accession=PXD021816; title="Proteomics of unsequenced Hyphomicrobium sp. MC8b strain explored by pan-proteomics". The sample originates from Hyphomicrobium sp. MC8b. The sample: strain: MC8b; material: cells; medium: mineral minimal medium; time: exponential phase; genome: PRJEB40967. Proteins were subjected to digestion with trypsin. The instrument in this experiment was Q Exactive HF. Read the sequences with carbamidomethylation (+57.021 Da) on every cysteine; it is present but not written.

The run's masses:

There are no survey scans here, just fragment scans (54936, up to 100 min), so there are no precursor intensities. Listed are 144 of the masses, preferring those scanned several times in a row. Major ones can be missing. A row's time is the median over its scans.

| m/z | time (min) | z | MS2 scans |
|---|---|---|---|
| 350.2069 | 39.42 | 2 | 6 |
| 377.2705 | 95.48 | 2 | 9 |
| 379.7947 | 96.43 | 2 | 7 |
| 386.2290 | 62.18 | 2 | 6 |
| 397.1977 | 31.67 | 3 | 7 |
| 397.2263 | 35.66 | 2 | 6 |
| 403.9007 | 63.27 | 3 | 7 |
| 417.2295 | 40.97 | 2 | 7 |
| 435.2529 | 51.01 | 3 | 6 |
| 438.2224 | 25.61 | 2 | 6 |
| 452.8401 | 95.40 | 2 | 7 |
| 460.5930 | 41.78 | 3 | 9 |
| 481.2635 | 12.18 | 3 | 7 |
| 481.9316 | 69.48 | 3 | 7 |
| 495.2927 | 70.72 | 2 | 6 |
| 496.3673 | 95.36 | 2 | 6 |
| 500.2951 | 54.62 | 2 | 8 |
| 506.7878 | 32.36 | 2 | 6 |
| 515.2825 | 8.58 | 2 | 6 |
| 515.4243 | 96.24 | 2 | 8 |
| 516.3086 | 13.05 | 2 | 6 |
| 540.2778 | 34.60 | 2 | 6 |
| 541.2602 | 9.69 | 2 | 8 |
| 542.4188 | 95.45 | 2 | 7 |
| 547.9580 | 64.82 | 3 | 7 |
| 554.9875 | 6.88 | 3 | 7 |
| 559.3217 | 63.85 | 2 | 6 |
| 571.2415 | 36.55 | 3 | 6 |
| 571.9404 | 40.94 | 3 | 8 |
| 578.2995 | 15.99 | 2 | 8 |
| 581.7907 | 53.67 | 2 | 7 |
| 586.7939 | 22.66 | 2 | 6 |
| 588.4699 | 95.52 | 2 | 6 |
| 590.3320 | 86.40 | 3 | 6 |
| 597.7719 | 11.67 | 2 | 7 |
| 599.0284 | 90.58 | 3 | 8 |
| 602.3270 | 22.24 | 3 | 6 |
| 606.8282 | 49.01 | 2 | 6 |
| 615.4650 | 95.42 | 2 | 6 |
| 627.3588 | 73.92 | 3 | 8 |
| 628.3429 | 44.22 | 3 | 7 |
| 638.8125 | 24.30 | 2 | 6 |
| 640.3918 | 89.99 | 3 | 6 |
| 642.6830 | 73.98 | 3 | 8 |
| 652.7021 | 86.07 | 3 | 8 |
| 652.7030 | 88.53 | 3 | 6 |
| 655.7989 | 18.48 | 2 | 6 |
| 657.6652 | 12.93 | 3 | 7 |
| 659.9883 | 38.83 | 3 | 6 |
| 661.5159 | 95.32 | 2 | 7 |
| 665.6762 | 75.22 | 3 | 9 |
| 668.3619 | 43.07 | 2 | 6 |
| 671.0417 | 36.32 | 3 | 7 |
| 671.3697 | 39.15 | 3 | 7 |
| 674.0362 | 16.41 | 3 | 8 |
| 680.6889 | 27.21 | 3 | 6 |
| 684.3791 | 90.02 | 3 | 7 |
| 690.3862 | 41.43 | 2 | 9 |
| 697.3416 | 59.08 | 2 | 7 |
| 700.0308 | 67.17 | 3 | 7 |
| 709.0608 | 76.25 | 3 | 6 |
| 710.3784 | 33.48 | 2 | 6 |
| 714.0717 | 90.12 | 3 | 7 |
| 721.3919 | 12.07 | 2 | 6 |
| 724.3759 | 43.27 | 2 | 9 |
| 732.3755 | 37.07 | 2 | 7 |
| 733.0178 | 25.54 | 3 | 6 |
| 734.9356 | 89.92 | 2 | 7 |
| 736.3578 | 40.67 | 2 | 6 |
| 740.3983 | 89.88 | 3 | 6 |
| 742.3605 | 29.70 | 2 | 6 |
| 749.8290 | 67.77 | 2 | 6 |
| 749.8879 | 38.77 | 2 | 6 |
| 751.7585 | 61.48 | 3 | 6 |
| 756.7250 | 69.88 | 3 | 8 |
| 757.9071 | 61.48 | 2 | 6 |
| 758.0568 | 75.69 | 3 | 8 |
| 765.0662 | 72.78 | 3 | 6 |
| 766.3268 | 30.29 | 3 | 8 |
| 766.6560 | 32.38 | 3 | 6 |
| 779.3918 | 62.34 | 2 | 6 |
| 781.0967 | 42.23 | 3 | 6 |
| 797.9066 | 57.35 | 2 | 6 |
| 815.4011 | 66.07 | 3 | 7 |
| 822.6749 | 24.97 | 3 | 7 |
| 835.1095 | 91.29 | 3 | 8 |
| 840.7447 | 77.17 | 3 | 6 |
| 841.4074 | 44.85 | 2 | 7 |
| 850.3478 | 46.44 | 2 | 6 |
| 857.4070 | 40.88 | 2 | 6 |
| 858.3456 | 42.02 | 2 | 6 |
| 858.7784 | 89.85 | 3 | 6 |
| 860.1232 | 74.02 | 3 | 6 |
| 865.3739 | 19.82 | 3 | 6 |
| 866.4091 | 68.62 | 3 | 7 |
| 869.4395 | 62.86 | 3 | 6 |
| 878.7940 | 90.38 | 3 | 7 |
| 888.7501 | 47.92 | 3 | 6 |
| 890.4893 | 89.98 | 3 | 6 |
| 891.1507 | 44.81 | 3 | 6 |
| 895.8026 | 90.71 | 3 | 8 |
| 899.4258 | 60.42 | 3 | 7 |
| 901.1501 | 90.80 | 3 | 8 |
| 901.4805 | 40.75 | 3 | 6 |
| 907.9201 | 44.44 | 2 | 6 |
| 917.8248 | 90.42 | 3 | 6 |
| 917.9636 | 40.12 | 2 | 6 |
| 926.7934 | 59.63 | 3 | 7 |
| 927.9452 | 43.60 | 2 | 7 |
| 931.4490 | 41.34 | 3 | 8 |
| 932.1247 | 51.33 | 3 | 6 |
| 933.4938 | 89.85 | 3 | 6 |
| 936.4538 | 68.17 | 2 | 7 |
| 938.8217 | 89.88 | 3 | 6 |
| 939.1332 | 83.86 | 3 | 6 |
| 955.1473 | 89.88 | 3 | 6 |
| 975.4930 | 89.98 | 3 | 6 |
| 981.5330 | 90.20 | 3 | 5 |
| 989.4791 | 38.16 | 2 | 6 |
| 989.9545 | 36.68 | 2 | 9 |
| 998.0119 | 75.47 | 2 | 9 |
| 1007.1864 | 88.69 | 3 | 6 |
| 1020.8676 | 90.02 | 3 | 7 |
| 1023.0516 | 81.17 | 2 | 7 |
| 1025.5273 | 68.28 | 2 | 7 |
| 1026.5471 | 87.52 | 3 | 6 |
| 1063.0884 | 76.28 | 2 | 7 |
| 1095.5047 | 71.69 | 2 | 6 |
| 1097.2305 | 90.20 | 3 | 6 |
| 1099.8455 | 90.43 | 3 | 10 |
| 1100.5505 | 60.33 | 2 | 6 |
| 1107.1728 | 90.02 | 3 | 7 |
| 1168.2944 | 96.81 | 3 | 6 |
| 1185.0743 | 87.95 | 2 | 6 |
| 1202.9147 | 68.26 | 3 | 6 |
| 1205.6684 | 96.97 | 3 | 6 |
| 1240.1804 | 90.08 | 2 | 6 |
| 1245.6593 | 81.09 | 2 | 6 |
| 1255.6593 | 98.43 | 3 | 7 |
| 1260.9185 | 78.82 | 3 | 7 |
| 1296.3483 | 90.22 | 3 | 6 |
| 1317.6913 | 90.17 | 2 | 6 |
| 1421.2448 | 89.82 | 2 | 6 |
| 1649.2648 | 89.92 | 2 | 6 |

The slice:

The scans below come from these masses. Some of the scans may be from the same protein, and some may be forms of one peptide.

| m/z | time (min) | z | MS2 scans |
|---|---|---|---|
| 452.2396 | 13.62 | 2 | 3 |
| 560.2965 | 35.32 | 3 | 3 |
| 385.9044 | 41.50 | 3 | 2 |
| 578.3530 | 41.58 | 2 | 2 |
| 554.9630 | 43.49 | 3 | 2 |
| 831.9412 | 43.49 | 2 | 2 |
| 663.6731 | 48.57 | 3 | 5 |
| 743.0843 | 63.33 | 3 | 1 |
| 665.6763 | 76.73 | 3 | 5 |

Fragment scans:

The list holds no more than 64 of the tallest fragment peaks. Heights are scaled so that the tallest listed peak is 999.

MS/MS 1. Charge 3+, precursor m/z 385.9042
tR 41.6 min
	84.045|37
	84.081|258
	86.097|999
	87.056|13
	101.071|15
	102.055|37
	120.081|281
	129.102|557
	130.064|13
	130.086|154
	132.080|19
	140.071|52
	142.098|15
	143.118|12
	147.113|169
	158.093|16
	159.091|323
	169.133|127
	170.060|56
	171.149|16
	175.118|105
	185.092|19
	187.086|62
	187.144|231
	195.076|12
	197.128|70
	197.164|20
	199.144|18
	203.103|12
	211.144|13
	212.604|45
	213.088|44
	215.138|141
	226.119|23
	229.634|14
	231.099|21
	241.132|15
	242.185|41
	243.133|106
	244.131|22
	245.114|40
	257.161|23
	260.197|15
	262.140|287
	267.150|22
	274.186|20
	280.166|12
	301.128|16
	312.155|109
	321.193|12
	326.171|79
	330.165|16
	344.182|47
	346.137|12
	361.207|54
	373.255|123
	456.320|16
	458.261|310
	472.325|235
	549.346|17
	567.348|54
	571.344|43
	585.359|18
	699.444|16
Putative peptide: IETIKIPVDK - 99%
Annotated peaks:
147.11	y1
262.14	y2
361.21	y3
458.26	y4
229.63	y4(2+)
571.34	y5
699.44	y6
243.13	b2
344.18	b3
585.36	b5
129.10	y1-18
130.09	y1-17
244.13	y2-18
245.11	y2-17
326.17	b3-18
567.35	b5-18
215.14	a2
169.13	internal PV-28
197.13	internal PV
203.10	internal ET-28
211.14	internal IP
213.09	internal ET-18
231.10	internal ET
242.19	internal IK
312.16	internal PVD
456.32	internal TIKI
84.05	imm. E-18
84.08	imm. K-17
86.10	imm. L/I
102.06	imm. E

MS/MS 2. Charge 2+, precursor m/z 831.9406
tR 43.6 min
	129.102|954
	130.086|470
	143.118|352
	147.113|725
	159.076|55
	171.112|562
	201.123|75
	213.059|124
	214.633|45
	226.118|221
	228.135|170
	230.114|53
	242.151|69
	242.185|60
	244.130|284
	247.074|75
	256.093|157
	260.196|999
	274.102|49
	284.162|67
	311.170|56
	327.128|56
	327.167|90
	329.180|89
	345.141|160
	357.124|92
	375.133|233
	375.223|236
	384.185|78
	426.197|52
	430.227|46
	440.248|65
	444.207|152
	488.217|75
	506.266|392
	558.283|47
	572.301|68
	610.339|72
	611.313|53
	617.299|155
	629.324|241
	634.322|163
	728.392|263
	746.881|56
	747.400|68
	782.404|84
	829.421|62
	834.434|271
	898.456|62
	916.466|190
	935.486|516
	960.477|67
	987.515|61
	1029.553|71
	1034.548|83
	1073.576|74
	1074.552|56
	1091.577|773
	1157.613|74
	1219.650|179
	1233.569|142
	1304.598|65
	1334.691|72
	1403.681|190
Putative peptide: VAGTDKGVTSLQMDIK - 99%
Annotated peaks:
147.11	y1
260.20	y2
375.22	y3
506.27	y4
634.32	y5
747.40	y6
834.43	y7
935.49	y8
1034.55	y9
1091.58	y10
610.34	y11(2+)
1334.69	y12
746.88	y14(2+)
782.40	y15(2+)
171.11	b2
228.14	b3
329.18	b4
444.21	b5
572.30	b6
629.32	b7
728.39	b8
916.47	b10
1029.55	b11
1157.61	b12
1403.68	b14
129.10	y1-18
130.09	y1-17
242.19	y2-18
617.30	y5-17
1073.58	y10-18
1074.55	y10-17
311.17	b4-18
426.20	b5-18
611.31	b7-18
898.46	b10-18
143.12	a2
159.08	internal GT
201.12	internal VT
230.11	internal AGT
242.15	internal LQ
244.13	internal DK
247.07	internal MD
256.09	internal GTD-18
274.10	internal GTD
345.14	internal AGTD
375.13	internal QMD
430.23	internal TSLQ
488.22	internal LQMD

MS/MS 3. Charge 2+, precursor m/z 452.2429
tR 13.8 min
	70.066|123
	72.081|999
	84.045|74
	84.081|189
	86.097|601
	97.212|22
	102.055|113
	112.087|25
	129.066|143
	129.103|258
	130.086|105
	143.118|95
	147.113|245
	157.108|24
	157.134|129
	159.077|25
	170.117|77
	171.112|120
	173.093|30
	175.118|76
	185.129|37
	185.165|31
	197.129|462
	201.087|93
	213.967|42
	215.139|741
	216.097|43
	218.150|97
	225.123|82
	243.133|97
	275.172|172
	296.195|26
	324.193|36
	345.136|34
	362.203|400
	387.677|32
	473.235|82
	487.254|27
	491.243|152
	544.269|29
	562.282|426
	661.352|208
Putative peptide: EIVAESGAK - 99%
Annotated peaks:
147.11	y1
218.15	y2
275.17	y3
362.20	y4
491.24	y5
562.28	y6
661.35	y7
243.13	b2
129.10	y1-18
130.09	y1-17
173.09	y4-17(2+)
473.24	y5-18
544.27	y6-18
225.12	b2-18
324.19	b3-18
102.06	a1
215.14	a2
129.07	internal GA
143.12	internal VA-28
171.11	internal VA
201.09	internal AE
216.10	internal SGA
72.08	imm. V
84.05	imm. E-18
84.08	imm. K-17
86.10	imm. L/I

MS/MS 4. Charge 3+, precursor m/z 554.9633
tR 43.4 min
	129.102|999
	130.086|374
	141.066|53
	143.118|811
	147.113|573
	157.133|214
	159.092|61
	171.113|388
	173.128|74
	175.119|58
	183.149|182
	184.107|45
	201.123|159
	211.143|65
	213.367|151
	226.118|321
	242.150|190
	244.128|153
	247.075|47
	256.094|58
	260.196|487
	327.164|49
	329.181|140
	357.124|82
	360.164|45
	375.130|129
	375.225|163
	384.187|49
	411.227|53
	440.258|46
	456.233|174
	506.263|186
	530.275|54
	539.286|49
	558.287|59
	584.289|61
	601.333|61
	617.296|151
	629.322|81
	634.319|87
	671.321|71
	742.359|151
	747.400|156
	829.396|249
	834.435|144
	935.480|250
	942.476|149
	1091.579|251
Same neutral mass as scan 2, in a different charge state and at about the same time. Shared peaks include that scan's y2, y3, y4, y5, y6, y7, y8 and y10.
Putative peptide: VAGTDKGVTSLQMDIK - 99%
Annotated peaks:
147.11	y1
260.20	y2
375.23	y3
506.26	y4
634.32	y5
747.40	y6
834.44	y7
935.48	y8
1091.58	y10
171.11	b2
329.18	b4
629.32	b7
129.10	y1-18
130.09	y1-17
617.30	y5-17
601.33	y11-18(2+)
143.12	a2
173.13	internal VT-28
201.12	internal VT
242.15	internal LQ
244.13	internal DK
247.08	internal MD
375.13	internal QMD

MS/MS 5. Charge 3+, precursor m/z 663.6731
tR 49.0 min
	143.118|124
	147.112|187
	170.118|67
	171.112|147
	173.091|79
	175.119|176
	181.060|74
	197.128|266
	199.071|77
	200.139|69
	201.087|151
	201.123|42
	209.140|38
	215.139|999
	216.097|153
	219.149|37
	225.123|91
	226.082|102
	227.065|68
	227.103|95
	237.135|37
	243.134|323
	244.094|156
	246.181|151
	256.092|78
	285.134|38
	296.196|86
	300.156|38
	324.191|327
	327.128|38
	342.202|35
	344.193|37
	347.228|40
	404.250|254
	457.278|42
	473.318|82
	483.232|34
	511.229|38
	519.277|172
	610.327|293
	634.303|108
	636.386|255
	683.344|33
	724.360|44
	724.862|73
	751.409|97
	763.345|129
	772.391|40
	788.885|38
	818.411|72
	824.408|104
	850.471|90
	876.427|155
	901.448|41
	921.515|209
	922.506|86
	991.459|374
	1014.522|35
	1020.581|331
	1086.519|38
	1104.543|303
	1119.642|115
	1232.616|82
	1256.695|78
Putative peptide: EIVAESGAKIDIEDDGTVK - 99%
Annotated peaks:
147.11	y1
246.18	y2
347.23	y3
404.25	y4
519.28	y5
634.30	y6
763.35	y7
876.43	y8
991.46	y9
1104.54	y10
724.36	y14(2+)
788.89	y15(2+)
824.41	y16(2+)
243.13	b2
342.20	b3
1086.52	y10-18
225.12	b2-18
324.19	b3-18
215.14	a2
143.12	internal VA-28
171.11	internal VA
173.09	internal AE-28
200.14	internal AK
201.09	internal AE
201.12	internal TV
216.10	internal SGA
300.16	internal VAE
344.19	internal SGAK
724.86	y14(2+) 13C

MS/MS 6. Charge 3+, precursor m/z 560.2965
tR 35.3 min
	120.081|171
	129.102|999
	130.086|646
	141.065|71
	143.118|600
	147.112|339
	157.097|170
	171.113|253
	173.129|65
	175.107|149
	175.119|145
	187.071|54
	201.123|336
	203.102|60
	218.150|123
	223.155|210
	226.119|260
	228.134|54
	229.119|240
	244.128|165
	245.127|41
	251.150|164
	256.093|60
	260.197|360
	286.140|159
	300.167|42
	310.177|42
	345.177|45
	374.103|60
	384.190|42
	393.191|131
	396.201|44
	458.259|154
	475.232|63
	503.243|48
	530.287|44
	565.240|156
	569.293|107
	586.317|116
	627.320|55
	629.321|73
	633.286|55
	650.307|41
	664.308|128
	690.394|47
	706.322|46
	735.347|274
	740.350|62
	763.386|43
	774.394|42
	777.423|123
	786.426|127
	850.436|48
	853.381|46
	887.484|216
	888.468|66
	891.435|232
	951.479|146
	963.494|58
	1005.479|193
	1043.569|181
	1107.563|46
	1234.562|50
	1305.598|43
Relative to scan 4, the neutral mass is about 16.00 Da heavier. Recurring here: scan 4's b2, b7, y1 and y2. Moved by the same mass: that scan's y5 to 650.31, y7 to 850.44, y8 to 951.48, y10 to 1107.56.
Putative peptide: VAGTDKGVTSLQM[Oxidation]DIK - 99%
Annotated peaks:
147.11	y1
260.20	y2
650.31	y5
850.44	y7
951.48	y8
1107.56	y10
171.11	b2
228.13	b3
629.32	b7
129.10	y1-18
130.09	y1-17
458.26	y4-64
586.32	y5-64
633.29	y5-17
887.48	y8-64
1043.57	y10-64
143.12	a2
345.18	internal TDK

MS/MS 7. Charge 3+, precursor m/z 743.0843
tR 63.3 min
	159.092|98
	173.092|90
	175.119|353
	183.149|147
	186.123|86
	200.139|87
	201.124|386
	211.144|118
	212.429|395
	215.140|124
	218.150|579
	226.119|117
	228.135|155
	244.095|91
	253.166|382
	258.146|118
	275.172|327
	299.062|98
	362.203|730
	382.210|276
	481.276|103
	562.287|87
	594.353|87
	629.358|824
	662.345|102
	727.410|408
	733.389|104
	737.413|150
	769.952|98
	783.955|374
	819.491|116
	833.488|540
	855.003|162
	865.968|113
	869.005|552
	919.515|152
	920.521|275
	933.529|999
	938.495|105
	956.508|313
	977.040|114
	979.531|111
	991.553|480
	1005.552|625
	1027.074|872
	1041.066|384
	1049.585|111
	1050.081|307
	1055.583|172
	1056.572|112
Relative to scan 3, the neutral mass is about 1323.76 Da heavier. Recurring here: scan 3's y2, y3, y4 and y6.
Putative peptide: IREVIGSGGSVIREIVAESGAK - 99%
Annotated peaks:
218.15	y2
275.17	y3
362.20	y4
562.29	y6
979.53	y20(2+)
956.51	b10
1055.58	b11
727.41	b14(2+)
783.96	b15(2+)
833.49	b16(2+)
869.01	b17(2+)
933.53	b18(2+)
977.04	b19(2+)
1005.55	b20(2+)
1041.07	b21(2+)
200.14	y2-18
201.12	y2-17
258.15	y3-17
173.09	y4-17(2+)
253.17	b2-17
382.21	b3-17
481.28	b4-17
594.35	b5-17
938.50	b10-18
737.41	precursor-17(3+)

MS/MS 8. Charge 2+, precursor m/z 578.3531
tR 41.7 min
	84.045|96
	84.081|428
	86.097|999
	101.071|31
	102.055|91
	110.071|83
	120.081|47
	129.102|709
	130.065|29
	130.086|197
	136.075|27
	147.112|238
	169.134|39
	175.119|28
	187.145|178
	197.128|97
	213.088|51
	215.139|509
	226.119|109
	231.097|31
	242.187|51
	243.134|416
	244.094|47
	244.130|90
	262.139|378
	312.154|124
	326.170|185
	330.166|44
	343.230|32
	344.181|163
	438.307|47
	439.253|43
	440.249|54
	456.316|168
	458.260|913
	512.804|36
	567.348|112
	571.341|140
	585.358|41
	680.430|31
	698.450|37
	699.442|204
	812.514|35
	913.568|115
The same neutral mass as scan 1, at another charge and at about the same time. The peaks in common include that scan's b2, b3, b5, y1, y2, y4, y5 and y6.
Putative peptide: IETIKIPVDK - 99%
Annotated peaks:
147.11	y1
262.14	y2
458.26	y4
571.34	y5
699.44	y6
812.51	y7
913.57	y8
243.13	b2
344.18	b3
585.36	b5
698.45	b6
129.10	y1-18
130.09	y1-17
244.13	y2-18
440.25	y4-18
512.80	y9-18(2+)
326.17	b3-18
439.25	b4-18
567.35	b5-18
680.43	b6-18
215.14	a2
169.13	internal PV-28
197.13	internal PV
213.09	internal ET-18
231.10	internal ET
242.19	internal IK
312.15	internal PVD
343.23	internal TIK
438.31	internal KIPV
456.32	internal TIKI
84.05	imm. E-18
84.08	imm. K-17
86.10	imm. L/I
102.06	imm. E

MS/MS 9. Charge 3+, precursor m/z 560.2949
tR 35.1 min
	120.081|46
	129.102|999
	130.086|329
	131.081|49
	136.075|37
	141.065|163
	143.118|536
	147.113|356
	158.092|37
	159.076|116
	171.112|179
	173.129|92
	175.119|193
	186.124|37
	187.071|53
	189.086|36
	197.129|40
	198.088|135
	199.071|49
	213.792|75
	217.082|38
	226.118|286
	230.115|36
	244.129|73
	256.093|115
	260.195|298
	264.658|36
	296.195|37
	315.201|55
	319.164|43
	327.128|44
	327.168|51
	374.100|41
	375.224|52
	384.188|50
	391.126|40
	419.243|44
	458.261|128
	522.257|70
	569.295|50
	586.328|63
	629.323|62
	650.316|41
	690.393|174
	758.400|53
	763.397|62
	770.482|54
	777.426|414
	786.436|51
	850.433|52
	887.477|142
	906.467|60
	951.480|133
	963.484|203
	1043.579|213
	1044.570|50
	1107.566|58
Same precursor as scan 6 and at about the same time. The peaks in common include that scan's b2, b7, y1, y2, y5, y7, y8 and y10.
Putative peptide: VAGTDKGVTSLQM[Oxidation]DIK - 99%
Annotated peaks:
147.11	y1
260.20	y2
375.22	y3
522.26	y4
650.32	y5
763.40	y6
850.43	y7
951.48	y8
1107.57	y10
171.11	b2
629.32	b7
129.10	y1-18
130.09	y1-17
458.26	y4-64
786.44	y7-64
887.48	y8-64
143.12	a2
230.12	internal AGT
391.13	internal QM[Oxidation]D

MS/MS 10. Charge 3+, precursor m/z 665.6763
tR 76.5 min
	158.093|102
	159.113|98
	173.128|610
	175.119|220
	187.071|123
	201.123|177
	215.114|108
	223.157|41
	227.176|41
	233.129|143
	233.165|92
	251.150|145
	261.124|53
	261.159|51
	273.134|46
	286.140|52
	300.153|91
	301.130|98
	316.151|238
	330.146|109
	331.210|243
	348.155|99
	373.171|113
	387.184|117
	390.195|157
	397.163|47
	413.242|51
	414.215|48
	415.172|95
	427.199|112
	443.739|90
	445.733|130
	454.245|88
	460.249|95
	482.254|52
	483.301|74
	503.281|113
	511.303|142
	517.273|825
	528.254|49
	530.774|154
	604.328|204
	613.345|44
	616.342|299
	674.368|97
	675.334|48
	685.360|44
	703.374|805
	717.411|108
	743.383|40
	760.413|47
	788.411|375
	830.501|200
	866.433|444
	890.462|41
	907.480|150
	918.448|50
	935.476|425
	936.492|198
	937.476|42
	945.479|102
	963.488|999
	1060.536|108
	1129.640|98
Putative peptide: FLLHYNFPPYSVGEVGR - 99%
Annotated peaks:
175.12	y1
331.21	y3
460.25	y4
517.27	y5
616.34	y6
703.37	y7
866.43	y8
963.49	y9
482.25	y9(2+)
1060.54	y10
530.77	y10(2+)
261.16	b2
511.30	b4
674.37	b5
788.41	b6
935.48	b7
158.09	y1-17
215.11	y2-17
685.36	y7-18
945.48	y9-18
918.45	b7-17
233.17	a2
760.41	a6
907.48	a7
187.07	internal GE
223.16	internal LH-28
227.18	internal LL
233.13	internal PY-28
251.15	internal LH
261.12	internal PY
273.13	internal HY-28
286.14	internal VGE
301.13	internal HY
330.15	internal PYS-18
348.16	internal PYS
373.17	internal SVGE
414.22	internal LHY
415.17	internal HYN
528.25	internal LHYN

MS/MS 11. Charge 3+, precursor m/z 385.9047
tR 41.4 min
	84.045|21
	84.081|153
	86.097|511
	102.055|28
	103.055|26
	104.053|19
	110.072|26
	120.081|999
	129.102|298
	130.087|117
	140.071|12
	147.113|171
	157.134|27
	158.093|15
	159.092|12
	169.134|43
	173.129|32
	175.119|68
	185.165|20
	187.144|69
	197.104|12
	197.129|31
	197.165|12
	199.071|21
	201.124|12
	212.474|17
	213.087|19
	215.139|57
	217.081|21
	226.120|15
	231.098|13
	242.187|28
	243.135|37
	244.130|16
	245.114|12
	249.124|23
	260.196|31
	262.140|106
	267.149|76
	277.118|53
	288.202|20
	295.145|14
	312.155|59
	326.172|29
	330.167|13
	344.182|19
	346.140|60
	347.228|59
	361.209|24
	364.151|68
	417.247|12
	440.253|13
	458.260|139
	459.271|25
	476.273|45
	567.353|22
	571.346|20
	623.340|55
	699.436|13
The same neutral mass as scan 8, in a different charge state and at about the same time. The peaks in common include scan 8's b2, b3, y1, y2, y4, y5 and y6.
Putative peptide: IETIKIPVDK - 99%
Annotated peaks:
147.11	y1
262.14	y2
361.21	y3
458.26	y4
571.35	y5
699.44	y6
243.14	b2
344.18	b3
129.10	y1-18
130.09	y1-17
244.13	y2-18
245.11	y2-17
440.25	y4-18
326.17	b3-18
567.35	b5-18
215.14	a2
312.16	internal PVD
84.05	imm. E-18
84.08	imm. K-17
86.10	imm. L/I
102.06	imm. E

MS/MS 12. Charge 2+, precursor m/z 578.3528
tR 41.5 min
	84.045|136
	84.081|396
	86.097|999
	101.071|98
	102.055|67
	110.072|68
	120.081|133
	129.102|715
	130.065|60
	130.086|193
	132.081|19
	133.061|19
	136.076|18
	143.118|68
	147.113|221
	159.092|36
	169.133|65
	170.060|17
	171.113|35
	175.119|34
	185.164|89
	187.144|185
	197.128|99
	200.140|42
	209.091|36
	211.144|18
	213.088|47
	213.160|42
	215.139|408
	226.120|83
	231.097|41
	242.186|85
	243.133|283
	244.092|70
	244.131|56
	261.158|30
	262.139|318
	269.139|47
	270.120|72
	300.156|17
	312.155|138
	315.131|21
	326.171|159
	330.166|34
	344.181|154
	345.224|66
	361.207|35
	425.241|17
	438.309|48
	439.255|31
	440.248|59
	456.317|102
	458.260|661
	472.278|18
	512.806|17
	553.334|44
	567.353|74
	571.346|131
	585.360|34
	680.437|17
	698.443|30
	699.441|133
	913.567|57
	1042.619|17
The same neutral mass as scan 1, at another charge and at about the same time. Shared peaks include scan 1's b3, b5, y1, y2, y3, y4, y5 and y6.
Putative peptide: IETIKIPVDK - 99%
Annotated peaks:
147.11	y1
262.14	y2
361.21	y3
458.26	y4
571.35	y5
699.44	y6
913.57	y8
1042.62	y9
243.13	b2
344.18	b3
585.36	b5
698.44	b6
129.10	y1-18
130.09	y1-17
244.13	y2-18
440.25	y4-18
553.33	y5-18
512.81	y9-18(2+)
326.17	b3-18
439.26	b4-18
567.35	b5-18
680.44	b6-18
215.14	a2
169.13	internal PV-28
197.13	internal PV
211.14	internal IP
213.09	internal ET-18
231.10	internal ET
242.19	internal IK
312.16	internal PVD
425.24	internal IPVD
438.31	internal KIPV
456.32	internal TIKI
472.28	internal ETIK
84.05	imm. E-18
84.08	imm. K-17
86.10	imm. L/I
102.06	imm. E

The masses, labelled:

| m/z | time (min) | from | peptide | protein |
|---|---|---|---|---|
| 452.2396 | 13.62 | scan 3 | EIVAESGAK | pnp |
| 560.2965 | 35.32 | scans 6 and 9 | VAGTDKGVTSLQM[Oxidation]DIK | pnp |
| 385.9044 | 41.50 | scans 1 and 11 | IETIKIPVDK | pnp |
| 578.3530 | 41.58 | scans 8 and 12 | IETIKIPVDK | pnp |
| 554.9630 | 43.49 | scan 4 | VAGTDKGVTSLQMDIK | pnp |
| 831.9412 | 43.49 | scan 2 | VAGTDKGVTSLQMDIK | pnp |
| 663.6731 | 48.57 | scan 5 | EIVAESGAKIDIEDDGTVK | pnp |
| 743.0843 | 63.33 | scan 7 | IREVIGSGGSVIREIVAESGAK | pnp |
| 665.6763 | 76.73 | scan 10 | FLLHYNFPPYSVGEVGR | pnp |

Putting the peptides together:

- Scans 1, 2, 3, 4, 5, 6, 7, 8, 9, 10, 11 and 12: 6 peptides of Polyribonucleotide nucleotidyltransferase (pnp, A0A1I7NTK7, Hyphomicrobium facile). These scans cover residues 376-392, 495-510 and 555-596 of its 735 residues.